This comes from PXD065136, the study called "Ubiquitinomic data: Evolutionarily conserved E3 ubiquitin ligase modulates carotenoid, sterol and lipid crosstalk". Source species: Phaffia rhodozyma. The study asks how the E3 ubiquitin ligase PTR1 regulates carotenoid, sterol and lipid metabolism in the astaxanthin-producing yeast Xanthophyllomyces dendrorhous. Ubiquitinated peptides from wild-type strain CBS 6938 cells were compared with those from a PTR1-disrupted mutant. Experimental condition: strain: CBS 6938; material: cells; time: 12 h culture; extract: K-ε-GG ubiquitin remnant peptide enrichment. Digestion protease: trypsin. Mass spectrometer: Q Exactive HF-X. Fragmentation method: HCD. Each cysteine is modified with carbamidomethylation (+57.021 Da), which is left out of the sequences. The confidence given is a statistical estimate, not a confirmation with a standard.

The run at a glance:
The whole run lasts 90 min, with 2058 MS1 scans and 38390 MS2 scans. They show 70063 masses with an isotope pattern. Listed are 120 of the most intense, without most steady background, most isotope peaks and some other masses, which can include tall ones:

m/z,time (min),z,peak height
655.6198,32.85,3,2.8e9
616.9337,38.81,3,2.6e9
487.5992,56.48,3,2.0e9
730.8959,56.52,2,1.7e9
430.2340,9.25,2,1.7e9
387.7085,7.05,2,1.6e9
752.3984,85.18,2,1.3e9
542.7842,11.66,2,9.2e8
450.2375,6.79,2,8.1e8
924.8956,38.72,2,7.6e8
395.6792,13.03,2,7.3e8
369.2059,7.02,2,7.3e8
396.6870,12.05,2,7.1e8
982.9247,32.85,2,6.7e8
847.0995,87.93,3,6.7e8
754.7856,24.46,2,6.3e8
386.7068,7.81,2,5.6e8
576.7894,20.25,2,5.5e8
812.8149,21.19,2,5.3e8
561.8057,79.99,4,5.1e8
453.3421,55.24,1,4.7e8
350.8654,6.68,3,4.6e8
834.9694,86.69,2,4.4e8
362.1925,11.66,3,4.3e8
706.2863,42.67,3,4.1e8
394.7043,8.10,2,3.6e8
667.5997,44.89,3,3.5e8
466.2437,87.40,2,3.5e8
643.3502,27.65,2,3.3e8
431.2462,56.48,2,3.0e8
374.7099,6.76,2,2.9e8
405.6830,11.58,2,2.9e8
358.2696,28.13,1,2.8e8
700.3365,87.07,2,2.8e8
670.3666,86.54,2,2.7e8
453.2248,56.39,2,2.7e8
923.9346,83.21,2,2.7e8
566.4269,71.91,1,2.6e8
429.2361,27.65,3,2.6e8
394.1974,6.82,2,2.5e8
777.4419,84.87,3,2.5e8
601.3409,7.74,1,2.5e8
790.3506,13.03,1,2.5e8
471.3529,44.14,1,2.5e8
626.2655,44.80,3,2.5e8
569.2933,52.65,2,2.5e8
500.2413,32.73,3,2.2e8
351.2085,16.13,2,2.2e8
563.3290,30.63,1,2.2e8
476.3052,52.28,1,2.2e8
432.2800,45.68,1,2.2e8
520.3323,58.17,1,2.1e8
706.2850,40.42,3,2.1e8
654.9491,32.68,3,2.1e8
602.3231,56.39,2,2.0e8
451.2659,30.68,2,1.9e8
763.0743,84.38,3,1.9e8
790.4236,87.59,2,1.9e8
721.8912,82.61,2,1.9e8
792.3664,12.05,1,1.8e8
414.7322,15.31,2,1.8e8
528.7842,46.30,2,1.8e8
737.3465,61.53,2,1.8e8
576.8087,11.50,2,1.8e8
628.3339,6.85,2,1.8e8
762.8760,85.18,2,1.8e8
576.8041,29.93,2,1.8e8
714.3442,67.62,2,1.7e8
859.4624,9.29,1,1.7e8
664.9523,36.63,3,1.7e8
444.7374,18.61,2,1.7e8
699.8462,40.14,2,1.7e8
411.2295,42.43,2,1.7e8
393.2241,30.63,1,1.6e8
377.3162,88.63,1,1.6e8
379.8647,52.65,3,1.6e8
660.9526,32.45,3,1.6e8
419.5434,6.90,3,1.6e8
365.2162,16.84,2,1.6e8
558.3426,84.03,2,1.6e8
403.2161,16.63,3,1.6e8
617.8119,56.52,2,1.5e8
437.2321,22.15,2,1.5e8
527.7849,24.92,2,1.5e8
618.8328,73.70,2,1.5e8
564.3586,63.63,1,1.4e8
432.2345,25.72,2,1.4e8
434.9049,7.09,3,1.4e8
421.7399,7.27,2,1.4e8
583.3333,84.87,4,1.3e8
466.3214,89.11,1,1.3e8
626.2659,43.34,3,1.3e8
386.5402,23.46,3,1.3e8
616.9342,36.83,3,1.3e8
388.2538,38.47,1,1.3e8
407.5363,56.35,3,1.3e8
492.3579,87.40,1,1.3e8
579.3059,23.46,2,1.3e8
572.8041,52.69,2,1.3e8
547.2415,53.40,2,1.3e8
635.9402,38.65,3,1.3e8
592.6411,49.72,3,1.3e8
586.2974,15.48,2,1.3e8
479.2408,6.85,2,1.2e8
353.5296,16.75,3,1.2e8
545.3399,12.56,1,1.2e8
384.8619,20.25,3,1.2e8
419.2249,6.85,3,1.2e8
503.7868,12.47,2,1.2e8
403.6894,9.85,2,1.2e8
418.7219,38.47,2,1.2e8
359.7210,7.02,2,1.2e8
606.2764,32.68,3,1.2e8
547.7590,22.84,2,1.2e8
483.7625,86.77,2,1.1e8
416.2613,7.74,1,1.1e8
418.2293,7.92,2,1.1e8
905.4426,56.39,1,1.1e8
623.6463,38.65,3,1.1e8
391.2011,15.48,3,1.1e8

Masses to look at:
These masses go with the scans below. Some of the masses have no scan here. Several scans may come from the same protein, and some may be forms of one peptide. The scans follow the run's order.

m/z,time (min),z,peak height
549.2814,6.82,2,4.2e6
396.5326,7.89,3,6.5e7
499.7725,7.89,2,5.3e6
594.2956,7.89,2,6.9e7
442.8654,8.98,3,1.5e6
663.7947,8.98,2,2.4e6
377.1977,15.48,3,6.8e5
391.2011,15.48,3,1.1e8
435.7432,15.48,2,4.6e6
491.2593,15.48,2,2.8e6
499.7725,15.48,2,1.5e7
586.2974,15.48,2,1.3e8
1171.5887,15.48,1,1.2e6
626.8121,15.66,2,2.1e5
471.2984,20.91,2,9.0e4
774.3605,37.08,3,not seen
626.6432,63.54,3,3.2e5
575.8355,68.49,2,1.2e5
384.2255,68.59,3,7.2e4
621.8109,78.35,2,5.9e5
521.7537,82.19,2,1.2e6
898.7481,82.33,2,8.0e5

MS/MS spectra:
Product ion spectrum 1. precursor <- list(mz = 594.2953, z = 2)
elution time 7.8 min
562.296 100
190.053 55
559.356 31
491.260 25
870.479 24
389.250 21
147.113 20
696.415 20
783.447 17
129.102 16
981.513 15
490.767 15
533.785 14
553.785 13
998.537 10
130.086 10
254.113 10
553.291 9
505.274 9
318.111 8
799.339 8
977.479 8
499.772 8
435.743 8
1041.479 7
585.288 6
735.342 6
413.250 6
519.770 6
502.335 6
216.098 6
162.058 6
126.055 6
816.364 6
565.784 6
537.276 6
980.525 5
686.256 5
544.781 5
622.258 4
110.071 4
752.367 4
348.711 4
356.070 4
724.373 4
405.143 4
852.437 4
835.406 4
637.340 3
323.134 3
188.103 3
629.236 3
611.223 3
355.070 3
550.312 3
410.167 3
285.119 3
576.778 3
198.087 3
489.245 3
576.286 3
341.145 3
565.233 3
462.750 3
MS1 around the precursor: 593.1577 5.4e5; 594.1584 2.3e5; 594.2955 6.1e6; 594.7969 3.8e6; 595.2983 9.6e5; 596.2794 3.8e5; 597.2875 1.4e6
Ions assigned:
y1	147.113
y2	389.250
y3	502.335
y4	559.356
y5	696.415
y5++	348.711
y6	783.447
y7	870.479
y7++	435.743
y8	998.537
y8++	499.772
b1	190.053
b2	318.111
b3	405.143
b5	629.236
b6	686.256
b7	799.339
b8	1041.479
y1-H2O	129.102
y1-NH3	130.086
y8-H2O	980.525
y8-NH3	981.513
y8-H2O++	490.767
y8-NH3++	491.260
b2-CH4SO	254.113
b3-CH4SO	341.145
b5-CH4SO	565.233
b5-H2O	611.223
b6-CH4SO	622.258
b7-CH4SO	735.342
b8-CH4SO	977.479
a1	162.058
prec-CH4SO++	562.296
prec-H2O++	585.288
internal QS-CO	188.103
internal QS-H2O	198.087
internal QS	216.098
internal GLK(gg)	413.250
internal HGLK(gg)	550.312
H immonium	110.071
Match: (ac)-M(ox)QSSHGLK(gg)K
Est. probability: 0.99
Other possibilities: none
Source protein: Synaptic vesicle transporter SVOP and related transporters (Major facilitator superfamily) (A0A0F7SPV3, Phaffia rhodozyma)

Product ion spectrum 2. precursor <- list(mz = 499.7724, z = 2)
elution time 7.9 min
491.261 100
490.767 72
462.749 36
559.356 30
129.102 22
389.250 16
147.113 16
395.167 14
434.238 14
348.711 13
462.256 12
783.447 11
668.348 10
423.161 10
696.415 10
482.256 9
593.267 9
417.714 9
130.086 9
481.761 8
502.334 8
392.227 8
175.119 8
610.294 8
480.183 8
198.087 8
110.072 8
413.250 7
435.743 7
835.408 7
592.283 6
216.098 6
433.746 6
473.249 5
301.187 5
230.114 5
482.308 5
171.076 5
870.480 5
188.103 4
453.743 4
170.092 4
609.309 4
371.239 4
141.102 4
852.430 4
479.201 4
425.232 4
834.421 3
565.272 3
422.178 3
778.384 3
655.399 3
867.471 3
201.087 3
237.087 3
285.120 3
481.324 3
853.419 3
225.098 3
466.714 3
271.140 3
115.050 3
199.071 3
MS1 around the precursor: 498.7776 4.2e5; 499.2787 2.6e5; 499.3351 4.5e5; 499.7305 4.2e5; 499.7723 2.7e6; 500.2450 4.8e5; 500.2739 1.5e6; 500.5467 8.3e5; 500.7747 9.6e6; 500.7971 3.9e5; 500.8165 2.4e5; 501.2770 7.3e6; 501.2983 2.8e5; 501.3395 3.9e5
Against scan 1, this peptide measures about 189.05 Da lighter. Recurring here: scan 1's y2, y3, y4, y5, y5++, y6, y7 and y7++. Moved by the same mass: that scan's b3 to 216.098 (b2 here), b7 to 610.294 (b6 here), b8 to 852.430 (b7 here).
Ions assigned:
y1	147.113
y2	389.250
y3	502.334
y4	559.356
y5	696.415
y5++	348.711
y6	783.447
y6++	392.227
y7	870.480
y7++	435.743
b2	216.098
b6	610.294
b7	852.430
y1-H2O	129.102
y1-NH3	130.086
y2-H2O	371.239
b2-H2O	198.087
b2-NH3	199.071
b3-H2O	285.120
b4-H2O	422.178
b4-NH3	423.161
b5-H2O	479.201
b5-NH3	480.183
b6-H2O	592.283
b6-NH3	593.267
b7-H2O	834.421
b7-NH3	835.408
b7-H2O++	417.714
a2	188.103
prec-H2O++	490.767
prec-NH3++	491.261
internal SH	225.098
internal GLK(gg)	413.250
H immonium	110.072
Match: QSSHGLK(gg)K
Est. probability: 0.99
Other possibilities: none
Source protein: Synaptic vesicle transporter SVOP and related transporters (Major facilitator superfamily) (A0A0F7SPV3, Phaffia rhodozyma)

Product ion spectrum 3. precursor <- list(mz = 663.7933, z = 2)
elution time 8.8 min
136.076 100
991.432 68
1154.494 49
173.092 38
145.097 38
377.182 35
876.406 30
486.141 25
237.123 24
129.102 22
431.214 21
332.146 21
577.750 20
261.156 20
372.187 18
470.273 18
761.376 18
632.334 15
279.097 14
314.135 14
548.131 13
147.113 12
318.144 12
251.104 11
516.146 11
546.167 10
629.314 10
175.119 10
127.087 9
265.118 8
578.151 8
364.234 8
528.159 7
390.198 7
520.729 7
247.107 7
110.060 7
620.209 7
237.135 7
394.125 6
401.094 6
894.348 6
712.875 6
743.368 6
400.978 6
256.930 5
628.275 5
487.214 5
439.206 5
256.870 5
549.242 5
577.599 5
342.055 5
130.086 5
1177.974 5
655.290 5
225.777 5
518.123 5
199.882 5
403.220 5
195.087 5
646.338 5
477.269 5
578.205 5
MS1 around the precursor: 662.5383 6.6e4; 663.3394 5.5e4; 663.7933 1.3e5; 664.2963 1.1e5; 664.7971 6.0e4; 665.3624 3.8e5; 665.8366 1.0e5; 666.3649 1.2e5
Ions assigned:
y1	147.113
y2	261.156
y3	390.198
y4	632.334
y5	761.376
y6	876.406
y7	991.432
y8	1154.494
y8++	577.750
y9++	628.275
b2	173.092
y1-H2O	129.102
y1-NH3	130.086
y3-H2O	372.187
y5-H2O	743.368
y7-H2O++	487.214
b3-H2O	318.144
a2	145.097
internal TY-CO	237.123
internal TY-H2O	247.107
internal YD-CO	251.104
internal TY	265.118
internal YD	279.097
internal YDD	394.125
Y immonium	136.076
Match: ATYDDEK(gg)ENK
Est. probability: 0.99
Other possibilities: none
Source protein: Synaptic vesicle transporter SVOP and related transporters (Major facilitator superfamily) (A0A0F7SPV3, Phaffia rhodozyma)

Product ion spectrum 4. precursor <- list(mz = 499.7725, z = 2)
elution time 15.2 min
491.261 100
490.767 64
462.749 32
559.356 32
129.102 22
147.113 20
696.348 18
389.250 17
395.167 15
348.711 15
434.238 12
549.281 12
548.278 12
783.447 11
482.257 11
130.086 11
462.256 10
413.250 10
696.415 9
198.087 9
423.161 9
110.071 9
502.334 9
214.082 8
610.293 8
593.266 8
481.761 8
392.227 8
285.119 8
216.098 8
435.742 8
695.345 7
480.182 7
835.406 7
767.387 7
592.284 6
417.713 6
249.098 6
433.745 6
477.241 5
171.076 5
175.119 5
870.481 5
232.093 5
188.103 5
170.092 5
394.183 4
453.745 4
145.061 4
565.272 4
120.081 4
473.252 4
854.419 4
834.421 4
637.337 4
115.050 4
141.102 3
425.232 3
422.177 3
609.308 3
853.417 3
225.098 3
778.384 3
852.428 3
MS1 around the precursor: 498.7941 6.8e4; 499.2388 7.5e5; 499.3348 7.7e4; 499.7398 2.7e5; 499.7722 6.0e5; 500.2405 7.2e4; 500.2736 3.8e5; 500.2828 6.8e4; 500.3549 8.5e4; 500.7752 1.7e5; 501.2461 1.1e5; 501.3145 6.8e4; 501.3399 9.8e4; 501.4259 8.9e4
Same precursor as scan 2, but 7 min later. Recurring here: scan 2's y3, y4, y5, y5++, y6, y6++, y7 and y7++.
Ions assigned:
y1	147.113
y2	389.250
y3	502.334
y4	559.356
y5	696.415
y5++	348.711
y6	783.447
y6++	392.227
y7	870.481
y7++	435.742
b2	216.098
b6	610.293
b7	852.428
y1-H2O	129.102
y1-NH3	130.086
b2-H2O	198.087
b3-H2O	285.119
b4-H2O	422.177
b4-NH3	423.161
b5-NH3	480.182
b6-H2O	592.284
b6-NH3	593.266
b7-H2O	834.421
b7-NH3	835.406
b7-H2O++	417.713
a2	188.103
prec-H2O++	490.767
prec-NH3++	491.261
internal SH	225.098
internal GLK(gg)	413.250
H immonium	110.071
Match: QSSHGLK(gg)K
Est. probability: 0.99
Other possibilities: none
Source protein: Synaptic vesicle transporter SVOP and related transporters (Major facilitator superfamily) (A0A0F7SPV3, Phaffia rhodozyma)
Probably co-isolated: SGSAFANTSR, 2+, precursor 499.24. Ions: b2 145.061, y1 175.119, b3 232.093, y4 477.241, y5 548.278, y6 695.345, y8 853.417

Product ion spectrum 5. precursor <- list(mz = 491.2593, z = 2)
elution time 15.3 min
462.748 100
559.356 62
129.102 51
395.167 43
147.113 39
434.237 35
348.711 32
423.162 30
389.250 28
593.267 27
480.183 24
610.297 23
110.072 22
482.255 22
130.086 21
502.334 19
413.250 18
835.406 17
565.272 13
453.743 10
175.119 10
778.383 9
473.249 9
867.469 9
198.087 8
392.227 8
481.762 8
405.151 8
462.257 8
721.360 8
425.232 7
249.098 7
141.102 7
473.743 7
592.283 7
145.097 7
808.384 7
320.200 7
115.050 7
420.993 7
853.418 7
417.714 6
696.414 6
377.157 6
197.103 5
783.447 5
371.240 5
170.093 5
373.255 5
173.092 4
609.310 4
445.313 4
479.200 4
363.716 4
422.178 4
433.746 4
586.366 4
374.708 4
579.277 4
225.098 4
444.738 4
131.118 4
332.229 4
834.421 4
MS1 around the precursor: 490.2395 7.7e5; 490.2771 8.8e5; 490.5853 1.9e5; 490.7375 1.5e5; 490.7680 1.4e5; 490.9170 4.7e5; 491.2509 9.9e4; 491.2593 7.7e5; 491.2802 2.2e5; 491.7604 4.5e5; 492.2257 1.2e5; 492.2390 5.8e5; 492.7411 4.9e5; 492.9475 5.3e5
Against scan 2, the neutral mass is about 17.03 Da lighter. Recurring here: scan 2's y1, y2, y3, y4, y5, y5++, y6 and y6++. Moved by the same mass: scan 2's b6 to 593.267, b7 to 835.406.
Ions assigned:
y1	147.113
y2	389.250
y3	502.334
y4	559.356
y5	696.414
y5++	348.711
y6	783.447
y6++	392.227
b4	423.162
b5	480.183
b6	593.267
b7	835.406
y1-H2O	129.102
y1-NH3	130.086
y2-H2O	371.240
b4-H2O	405.151
a4	395.167
a6	565.272
prec-H2O++	482.255
internal SH-CO	197.103
internal SH	225.098
internal GLK(gg)	413.250
H immonium	110.072
Match: (pyro)-QSSHGLK(gg)K
Est. probability: 0.99
Other possibilities: none
Source protein: Synaptic vesicle transporter SVOP and related transporters (Major facilitator superfamily) (A0A0F7SPV3, Phaffia rhodozyma)

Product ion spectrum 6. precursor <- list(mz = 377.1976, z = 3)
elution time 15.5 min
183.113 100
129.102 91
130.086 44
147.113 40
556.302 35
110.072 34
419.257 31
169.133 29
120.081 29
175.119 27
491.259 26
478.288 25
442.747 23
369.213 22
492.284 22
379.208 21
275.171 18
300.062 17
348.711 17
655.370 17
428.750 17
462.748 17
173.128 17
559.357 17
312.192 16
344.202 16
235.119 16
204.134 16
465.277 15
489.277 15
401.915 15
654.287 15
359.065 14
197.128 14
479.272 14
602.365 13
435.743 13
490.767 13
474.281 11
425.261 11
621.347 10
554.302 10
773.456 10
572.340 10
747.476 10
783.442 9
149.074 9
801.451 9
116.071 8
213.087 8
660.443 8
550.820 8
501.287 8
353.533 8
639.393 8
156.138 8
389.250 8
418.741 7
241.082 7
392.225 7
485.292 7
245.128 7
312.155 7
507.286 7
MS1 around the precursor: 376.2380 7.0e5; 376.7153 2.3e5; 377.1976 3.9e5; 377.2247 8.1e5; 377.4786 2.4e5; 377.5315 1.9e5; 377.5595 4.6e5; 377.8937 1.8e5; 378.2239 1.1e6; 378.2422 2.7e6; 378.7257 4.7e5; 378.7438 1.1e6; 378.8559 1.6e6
Against scan 4, this peptide measures about 131.04 Da heavier. The peaks in common include that scan's y1, y2, y4, y5++, y6, y6++ and y7++.
Ions assigned:
y1	147.113
y2	389.250
y4	559.357
y5++	348.711
y6	783.442
y6++	392.225
y7++	435.743
y1-H2O	129.102
y1-NH3	130.086
y8-H2O++	490.767
y8-NH3++	491.259
H immonium	110.072
Match: MQSSHGLK(gg)K
Est. probability: 0.99
Other possibilities: none
Source protein: Synaptic vesicle transporter SVOP and related transporters (Major facilitator superfamily) (A0A0F7SPV3, Phaffia rhodozyma)

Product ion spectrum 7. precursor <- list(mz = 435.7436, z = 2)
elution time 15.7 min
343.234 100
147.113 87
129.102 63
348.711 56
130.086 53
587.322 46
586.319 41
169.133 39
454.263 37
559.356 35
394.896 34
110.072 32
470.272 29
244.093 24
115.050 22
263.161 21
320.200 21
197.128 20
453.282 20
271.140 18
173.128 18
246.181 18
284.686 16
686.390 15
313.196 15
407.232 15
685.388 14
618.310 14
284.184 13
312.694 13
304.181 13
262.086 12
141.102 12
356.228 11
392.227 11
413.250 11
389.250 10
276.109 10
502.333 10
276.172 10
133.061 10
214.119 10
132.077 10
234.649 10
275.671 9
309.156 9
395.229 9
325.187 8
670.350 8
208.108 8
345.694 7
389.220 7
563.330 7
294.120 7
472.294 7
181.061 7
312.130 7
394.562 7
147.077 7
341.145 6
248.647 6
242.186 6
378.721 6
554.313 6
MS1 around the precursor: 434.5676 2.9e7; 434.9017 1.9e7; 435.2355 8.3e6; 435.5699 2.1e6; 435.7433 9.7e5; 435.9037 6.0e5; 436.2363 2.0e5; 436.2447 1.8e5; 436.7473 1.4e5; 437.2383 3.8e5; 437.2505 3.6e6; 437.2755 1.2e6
Against scan 2, this peptide measures about 128.06 Da lighter. Shared peaks include that scan's y1, y2, y3, y4, y5++ and y6++.
Ions assigned:
y1	147.113
y2	389.250
y3	502.333
y4	559.356
y5++	348.711
y6++	392.227
b3	312.130
y1-H2O	129.102
y1-NH3	130.086
b3-H2O	294.120
a2	147.077
internal GLK(gg)	413.250
H immonium	110.072
Match: SSHGLK(gg)K
Est. probability: 0.99
Other possibilities: none
Source protein: Synaptic vesicle transporter SVOP and related transporters (Major facilitator superfamily) (A0A0F7SPV3, Phaffia rhodozyma)

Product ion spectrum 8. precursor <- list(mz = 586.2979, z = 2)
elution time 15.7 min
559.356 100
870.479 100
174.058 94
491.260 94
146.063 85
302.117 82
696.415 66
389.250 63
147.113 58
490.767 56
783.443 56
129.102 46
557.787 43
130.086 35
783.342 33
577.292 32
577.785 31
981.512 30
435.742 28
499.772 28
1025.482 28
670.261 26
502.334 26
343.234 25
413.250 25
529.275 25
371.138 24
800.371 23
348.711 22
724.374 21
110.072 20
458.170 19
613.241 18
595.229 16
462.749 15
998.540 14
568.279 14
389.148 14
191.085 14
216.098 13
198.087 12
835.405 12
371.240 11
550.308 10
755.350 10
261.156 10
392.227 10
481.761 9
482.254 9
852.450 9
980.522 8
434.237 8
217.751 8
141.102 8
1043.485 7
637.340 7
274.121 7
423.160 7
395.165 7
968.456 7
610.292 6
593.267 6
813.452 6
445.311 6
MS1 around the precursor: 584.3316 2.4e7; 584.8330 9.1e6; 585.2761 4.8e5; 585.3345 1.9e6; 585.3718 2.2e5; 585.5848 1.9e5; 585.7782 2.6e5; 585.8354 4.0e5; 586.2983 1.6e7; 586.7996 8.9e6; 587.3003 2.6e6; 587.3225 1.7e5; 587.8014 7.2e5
Relative to scan 1, the neutral mass is about 15.99 Da lighter. Recurring here: that scan's y4, y5, y5++, y6, y7, y7++, y8 and y8++. Shifted by that mass: scan 1's b1 to 174.058, b2 to 302.117, b3 to 389.148, b5 to 613.241, b6 to 670.261.
Ions assigned:
y1	147.113
y2	389.250
y3	502.334
y4	559.356
y5	696.415
y5++	348.711
y6	783.443
y6++	392.227
y7	870.479
y7++	435.742
y8	998.540
y8++	499.772
b1	174.058
b2	302.117
b3	389.148
b5	613.241
b6	670.261
b7	783.342
b8	1025.482
y1-H2O	129.102
y1-NH3	130.086
y2-H2O	371.240
y8-H2O	980.522
y8-NH3	981.512
y8-H2O++	490.767
y8-NH3++	491.260
b3-H2O	371.138
b4-H2O	458.170
b5-H2O	595.229
a1	146.063
a2	274.121
a7	755.350
prec-H2O++	577.292
prec-NH3++	577.785
internal QS-H2O	198.087
internal QS	216.098
internal GLK(gg)	413.250
internal HGLK(gg)	550.308
H immonium	110.072
Match: (ac)-MQSSHGLK(gg)K
Est. probability: 0.99
Other possibilities: none
Source protein: Synaptic vesicle transporter SVOP and related transporters (Major facilitator superfamily) (A0A0F7SPV3, Phaffia rhodozyma)

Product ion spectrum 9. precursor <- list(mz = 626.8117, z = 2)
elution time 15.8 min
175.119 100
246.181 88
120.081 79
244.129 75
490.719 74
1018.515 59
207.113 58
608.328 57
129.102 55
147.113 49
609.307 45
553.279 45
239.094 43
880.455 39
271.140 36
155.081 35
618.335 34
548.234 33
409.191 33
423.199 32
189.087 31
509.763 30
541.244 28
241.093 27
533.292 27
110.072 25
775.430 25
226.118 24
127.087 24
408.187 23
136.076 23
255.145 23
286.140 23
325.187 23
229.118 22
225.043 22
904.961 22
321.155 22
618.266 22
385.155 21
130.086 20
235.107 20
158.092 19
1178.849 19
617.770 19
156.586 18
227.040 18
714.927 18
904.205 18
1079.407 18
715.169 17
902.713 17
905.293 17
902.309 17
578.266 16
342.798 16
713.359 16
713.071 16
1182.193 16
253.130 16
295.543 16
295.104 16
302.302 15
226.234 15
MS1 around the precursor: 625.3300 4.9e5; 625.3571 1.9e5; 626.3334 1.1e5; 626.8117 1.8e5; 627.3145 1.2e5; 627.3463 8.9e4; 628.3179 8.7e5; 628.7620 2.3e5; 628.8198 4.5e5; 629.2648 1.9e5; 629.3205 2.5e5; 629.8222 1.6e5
Ions assigned:
y1	147.113
y2	246.181
y5	533.292
y6	775.430
y9	1018.515
y9++	509.763
y10++	553.279
b2	235.107
y1-H2O	129.102
y1-NH3	130.086
a2	207.113
internal ADV	286.140
F immonium	120.081
Match: FSGGEK(gg)TADVK
Est. probability: 0.99
Other possibilities: none
Source protein: Synaptic vesicle transporter SVOP and related transporters (Major facilitator superfamily) (A0A0F7SPV3, Phaffia rhodozyma)

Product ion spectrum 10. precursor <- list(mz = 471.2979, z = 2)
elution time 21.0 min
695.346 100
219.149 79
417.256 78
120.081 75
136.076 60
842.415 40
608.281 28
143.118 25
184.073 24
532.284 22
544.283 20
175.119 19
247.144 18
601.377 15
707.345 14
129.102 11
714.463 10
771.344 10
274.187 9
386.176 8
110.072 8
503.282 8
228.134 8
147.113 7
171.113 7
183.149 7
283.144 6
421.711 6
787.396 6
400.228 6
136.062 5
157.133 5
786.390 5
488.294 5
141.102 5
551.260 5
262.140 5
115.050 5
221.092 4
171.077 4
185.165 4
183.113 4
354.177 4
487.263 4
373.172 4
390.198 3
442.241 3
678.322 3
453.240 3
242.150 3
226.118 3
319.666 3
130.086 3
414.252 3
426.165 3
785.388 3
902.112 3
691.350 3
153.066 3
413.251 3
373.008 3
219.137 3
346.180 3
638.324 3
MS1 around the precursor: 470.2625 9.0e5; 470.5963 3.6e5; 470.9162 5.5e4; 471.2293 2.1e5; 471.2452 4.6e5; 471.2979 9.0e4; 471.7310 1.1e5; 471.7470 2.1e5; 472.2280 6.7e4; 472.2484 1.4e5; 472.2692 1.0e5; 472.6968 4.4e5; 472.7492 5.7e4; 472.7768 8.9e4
Ions assigned:
y1	175.119
y3	488.294
y4	601.377
y5	714.463
b3	228.134
Match: GAVILK(gg)AR
Est. probability: 0.85
Other possibilities: none
Source protein: Synaptic vesicle transporter SVOP and related transporters (Major facilitator superfamily) (A0A0F7SPV3, Phaffia rhodozyma)

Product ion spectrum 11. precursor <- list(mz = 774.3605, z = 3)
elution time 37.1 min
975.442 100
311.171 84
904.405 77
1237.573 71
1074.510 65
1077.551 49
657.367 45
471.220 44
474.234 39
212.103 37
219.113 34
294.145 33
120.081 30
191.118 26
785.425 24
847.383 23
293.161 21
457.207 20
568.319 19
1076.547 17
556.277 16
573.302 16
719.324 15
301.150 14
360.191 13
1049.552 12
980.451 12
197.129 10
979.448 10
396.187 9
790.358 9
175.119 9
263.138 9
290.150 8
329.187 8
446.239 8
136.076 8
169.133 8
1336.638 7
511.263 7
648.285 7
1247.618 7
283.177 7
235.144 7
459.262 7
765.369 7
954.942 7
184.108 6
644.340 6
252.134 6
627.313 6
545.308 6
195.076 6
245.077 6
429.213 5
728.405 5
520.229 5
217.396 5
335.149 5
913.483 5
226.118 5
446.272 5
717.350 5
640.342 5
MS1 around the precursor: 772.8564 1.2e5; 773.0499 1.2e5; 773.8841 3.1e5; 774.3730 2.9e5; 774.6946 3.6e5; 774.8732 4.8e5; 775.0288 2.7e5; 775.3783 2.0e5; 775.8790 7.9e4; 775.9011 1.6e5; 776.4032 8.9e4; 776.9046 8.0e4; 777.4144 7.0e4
Ions assigned:
y3	446.272
y5	657.367
y5++	329.187
y6	728.405
y7	785.425
y8	913.483
b2	219.113
b3	290.150
y5-NH3	640.342
a2	191.118
F immonium	120.081
Match: FAASNTGLSADEDEQGAPNGK(gg)K
Est. probability: 0.60
Other possibilities: FAASNTGLSADEDEQGAPNGKK(gg) [0.30]
These differ only in where the modification sits.
Source protein: Synaptic vesicle transporter SVOP and related transporters (Major facilitator superfamily) (A0A0F7SPV3, Phaffia rhodozyma)
Probably co-isolated: NPVYVAGGAAQNACR, 2+, precursor 774.37. Ions: y1 175.119, b2 212.103, b3 311.171, y2 335.149, b4 474.234, y4 520.229, b5 573.302, b6 644.340, y5 648.285, y6 719.324, y7 790.358, y8 847.383, y9 904.405, y10 975.442, y11 1074.510, y12 1237.573, y13 1336.638

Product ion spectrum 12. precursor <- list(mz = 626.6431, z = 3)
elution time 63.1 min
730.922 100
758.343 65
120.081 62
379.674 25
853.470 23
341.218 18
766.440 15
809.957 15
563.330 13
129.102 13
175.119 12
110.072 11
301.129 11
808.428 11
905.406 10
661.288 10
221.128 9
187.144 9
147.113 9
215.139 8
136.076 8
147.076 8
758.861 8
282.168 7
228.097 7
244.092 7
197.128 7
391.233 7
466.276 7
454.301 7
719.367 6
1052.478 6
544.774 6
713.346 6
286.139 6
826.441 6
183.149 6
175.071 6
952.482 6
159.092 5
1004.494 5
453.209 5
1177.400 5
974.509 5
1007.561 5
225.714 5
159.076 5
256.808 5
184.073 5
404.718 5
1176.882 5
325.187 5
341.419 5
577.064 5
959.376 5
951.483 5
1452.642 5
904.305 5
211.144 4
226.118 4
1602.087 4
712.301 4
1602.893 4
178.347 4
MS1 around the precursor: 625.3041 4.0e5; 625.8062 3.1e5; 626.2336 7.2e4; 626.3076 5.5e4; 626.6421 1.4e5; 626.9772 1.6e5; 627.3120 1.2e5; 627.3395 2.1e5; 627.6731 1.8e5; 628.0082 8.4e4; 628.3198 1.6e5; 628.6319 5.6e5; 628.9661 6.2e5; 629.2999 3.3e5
Ions assigned:
y1	175.119
y5	661.288
y6	758.343
y6++	379.674
y7	905.406
y7++	453.209
y8	1052.478
b3++	221.128
b7	826.441
y13-H2O++	758.861
b7-H2O	808.428
b7-H2O++	404.718
internal PIN	325.187
F immonium	120.081
Match: K(gg)TPINASFFPNENER
Est. probability: 0.90
Other possibilities: none
Source protein: Synaptic vesicle transporter SVOP and related transporters (Major facilitator superfamily) (A0A0F7SPV3, Phaffia rhodozyma)

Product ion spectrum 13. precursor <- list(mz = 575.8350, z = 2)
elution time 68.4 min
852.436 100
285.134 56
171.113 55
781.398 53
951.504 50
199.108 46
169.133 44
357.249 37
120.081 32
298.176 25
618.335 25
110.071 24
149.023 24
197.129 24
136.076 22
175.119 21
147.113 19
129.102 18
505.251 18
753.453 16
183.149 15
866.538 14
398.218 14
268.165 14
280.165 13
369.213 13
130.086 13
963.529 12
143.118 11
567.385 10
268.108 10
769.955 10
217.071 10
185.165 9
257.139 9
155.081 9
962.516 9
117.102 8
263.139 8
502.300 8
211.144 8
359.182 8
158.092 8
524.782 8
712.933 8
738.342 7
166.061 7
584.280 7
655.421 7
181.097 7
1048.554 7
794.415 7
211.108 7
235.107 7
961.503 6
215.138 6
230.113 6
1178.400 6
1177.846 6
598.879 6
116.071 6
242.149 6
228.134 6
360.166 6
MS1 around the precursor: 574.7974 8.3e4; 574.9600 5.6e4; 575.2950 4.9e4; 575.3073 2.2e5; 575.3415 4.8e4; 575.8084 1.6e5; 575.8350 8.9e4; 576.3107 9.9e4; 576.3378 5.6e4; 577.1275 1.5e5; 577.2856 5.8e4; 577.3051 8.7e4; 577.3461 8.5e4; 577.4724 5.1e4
Ions assigned:
y1	147.113
y3	357.249
y5	567.385
y7	753.453
y8	866.538
y9++	502.300
b2	285.134
b3	398.218
b5	584.280
b7	794.415
y1-H2O	129.102
y1-NH3	130.086
a2	257.139
H immonium	110.071
F immonium	120.081
Match: FHIGEPIPIK
Est. probability: 0.99
Other possibilities: none
Source protein: Phosphatidylethanolamine N-methyltransferase (A0A0F7SGF7, Phaffia rhodozyma)

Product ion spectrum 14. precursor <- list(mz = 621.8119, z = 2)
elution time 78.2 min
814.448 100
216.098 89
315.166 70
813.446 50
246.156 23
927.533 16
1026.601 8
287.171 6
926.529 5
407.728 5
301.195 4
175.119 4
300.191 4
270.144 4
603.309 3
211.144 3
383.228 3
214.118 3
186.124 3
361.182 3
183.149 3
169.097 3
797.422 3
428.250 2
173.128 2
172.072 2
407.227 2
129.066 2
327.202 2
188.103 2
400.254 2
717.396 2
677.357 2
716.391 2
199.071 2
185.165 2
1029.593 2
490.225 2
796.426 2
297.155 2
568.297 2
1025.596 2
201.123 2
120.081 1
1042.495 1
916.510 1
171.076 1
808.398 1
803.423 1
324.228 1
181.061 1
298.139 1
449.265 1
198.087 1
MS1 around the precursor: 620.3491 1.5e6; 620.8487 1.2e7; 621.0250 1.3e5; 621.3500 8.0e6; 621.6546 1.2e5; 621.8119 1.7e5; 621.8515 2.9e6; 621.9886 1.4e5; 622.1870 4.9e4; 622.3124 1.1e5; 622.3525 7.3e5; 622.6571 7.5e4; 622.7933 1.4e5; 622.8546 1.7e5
Ions assigned:
y1	175.119
y6	677.357
y7	808.398
y9	1042.495
b2	201.123
b3-H2O	270.144
a2	173.128
F immonium	120.081
Match: SLSFMSLSSQR
Est. probability: 0.90
Other possibilities: none
Source protein: Phosphatidylethanolamine N-methyltransferase (A0A0F7SGF7, Phaffia rhodozyma)
Probably co-isolated: TNVIPIIEDAR, 2+, precursor 620.85. Ions: b2 216.098, y2 246.156, b3 315.166, y3 361.182, b4 428.250, y4 490.225, y5 603.309, y6 716.391, y7 813.446, y8 926.529, y9 1025.596

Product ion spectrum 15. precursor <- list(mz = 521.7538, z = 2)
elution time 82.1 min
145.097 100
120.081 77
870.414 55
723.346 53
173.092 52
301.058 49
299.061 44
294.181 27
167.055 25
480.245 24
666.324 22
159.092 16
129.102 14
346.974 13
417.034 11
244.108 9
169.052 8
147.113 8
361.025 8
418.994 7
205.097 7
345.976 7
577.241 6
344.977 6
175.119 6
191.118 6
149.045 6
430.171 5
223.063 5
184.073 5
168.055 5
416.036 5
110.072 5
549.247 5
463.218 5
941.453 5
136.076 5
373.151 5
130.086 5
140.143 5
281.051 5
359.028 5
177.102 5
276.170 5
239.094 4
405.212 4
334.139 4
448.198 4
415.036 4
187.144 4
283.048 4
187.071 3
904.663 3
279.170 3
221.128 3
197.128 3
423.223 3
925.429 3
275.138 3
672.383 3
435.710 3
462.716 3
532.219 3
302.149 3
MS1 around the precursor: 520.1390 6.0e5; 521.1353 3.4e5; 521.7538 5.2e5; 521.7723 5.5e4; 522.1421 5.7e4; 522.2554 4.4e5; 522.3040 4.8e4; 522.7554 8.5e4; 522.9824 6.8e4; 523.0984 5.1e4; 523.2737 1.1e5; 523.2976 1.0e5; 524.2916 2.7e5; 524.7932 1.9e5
Ions assigned:
y1	147.113
y2	294.181
y3	423.223
y4	480.245
y5	666.324
y6	723.346
y7	870.414
y7++	435.710
y8	941.453
b2	173.092
y1-H2O	129.102
y1-NH3	130.086
y2-H2O	276.170
y3-H2O	405.212
y4-NH3	463.218
y8-NH3++	462.716
b3-H2O	302.149
a2	145.097
internal FG-CO	177.102
internal GE	187.071
internal FG	205.097
internal GW	244.108
internal GEF	334.139
internal WGE	373.151
internal GWGE	430.171
internal FGWG	448.198
F immonium	120.081
W immonium	159.092
Match: TAFGWGEFK
Est. probability: 0.99
Other possibilities: none
Source protein: Src homology-3 domain (A0A0F7SLA8, Phaffia rhodozyma)

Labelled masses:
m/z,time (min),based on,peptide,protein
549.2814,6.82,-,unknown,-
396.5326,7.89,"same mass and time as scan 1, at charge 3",(ac)-M(ox)QSSHGLK(gg)K,Synaptic vesicle transporter SVOP and related transporters (Major facilitator superfamily) (A0A0F7SPV3)
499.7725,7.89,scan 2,QSSHGLK(gg)K,Synaptic vesicle transporter SVOP and related transporters (Major facilitator superfamily) (A0A0F7SPV3)
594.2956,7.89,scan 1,(ac)-M(ox)QSSHGLK(gg)K,Synaptic vesicle transporter SVOP and related transporters (Major facilitator superfamily) (A0A0F7SPV3)
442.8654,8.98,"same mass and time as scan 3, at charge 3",ATYDDEK(gg)ENK,Synaptic vesicle transporter SVOP and related transporters (Major facilitator superfamily) (A0A0F7SPV3)
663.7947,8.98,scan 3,ATYDDEK(gg)ENK,Synaptic vesicle transporter SVOP and related transporters (Major facilitator superfamily) (A0A0F7SPV3)
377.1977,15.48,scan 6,MQSSHGLK(gg)K,Synaptic vesicle transporter SVOP and related transporters (Major facilitator superfamily) (A0A0F7SPV3)
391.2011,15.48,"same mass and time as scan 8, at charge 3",(ac)-MQSSHGLK(gg)K,Synaptic vesicle transporter SVOP and related transporters (Major facilitator superfamily) (A0A0F7SPV3)
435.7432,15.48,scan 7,SSHGLK(gg)K,Synaptic vesicle transporter SVOP and related transporters (Major facilitator superfamily) (A0A0F7SPV3)
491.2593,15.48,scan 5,(pyro)-QSSHGLK(gg)K,Synaptic vesicle transporter SVOP and related transporters (Major facilitator superfamily) (A0A0F7SPV3)
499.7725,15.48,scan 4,QSSHGLK(gg)K,Synaptic vesicle transporter SVOP and related transporters (Major facilitator superfamily) (A0A0F7SPV3)
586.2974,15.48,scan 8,(ac)-MQSSHGLK(gg)K,Synaptic vesicle transporter SVOP and related transporters (Major facilitator superfamily) (A0A0F7SPV3)
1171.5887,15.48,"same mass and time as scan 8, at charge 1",(ac)-MQSSHGLK(gg)K,Synaptic vesicle transporter SVOP and related transporters (Major facilitator superfamily) (A0A0F7SPV3)
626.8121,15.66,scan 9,FSGGEK(gg)TADVK,Synaptic vesicle transporter SVOP and related transporters (Major facilitator superfamily) (A0A0F7SPV3)
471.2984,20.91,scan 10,GAVILK(gg)AR,Synaptic vesicle transporter SVOP and related transporters (Major facilitator superfamily) (A0A0F7SPV3)
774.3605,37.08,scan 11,FAASNTGLSADEDEQGAPNGK(gg)K (site uncertain),Synaptic vesicle transporter SVOP and related transporters (Major facilitator superfamily) (A0A0F7SPV3)
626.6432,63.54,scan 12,K(gg)TPINASFFPNENER,Synaptic vesicle transporter SVOP and related transporters (Major facilitator superfamily) (A0A0F7SPV3)
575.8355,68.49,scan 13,FHIGEPIPIK,Phosphatidylethanolamine N-methyltransferase (A0A0F7SGF7)
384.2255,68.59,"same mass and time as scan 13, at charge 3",FHIGEPIPIK,Phosphatidylethanolamine N-methyltransferase (A0A0F7SGF7)
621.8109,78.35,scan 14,SLSFMSLSSQR,Phosphatidylethanolamine N-methyltransferase (A0A0F7SGF7)
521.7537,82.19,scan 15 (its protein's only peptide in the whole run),TAFGWGEFK,Src homology-3 domain (A0A0F7SLA8) (rests on one peptide)
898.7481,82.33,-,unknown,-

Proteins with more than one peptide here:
- Scans 1, 2, 3, 4, 5, 6, 7, 8, 9, 10, 11 and 12: 8 peptides of Synaptic vesicle transporter SVOP and related transporters (Major facilitator superfamily) (A0A0F7SPV3, Phaffia rhodozyma). These scans cover residues 1-23, 46-56, 264-271, 519-540 and 545-554 of its 583 residues.
- Scans 13 and 14: 2 peptides of Phosphatidylethanolamine N-methyltransferase (A0A0F7SGF7, Phaffia rhodozyma). These scans cover residues 388-398 and 767-776 of its 1078 residues.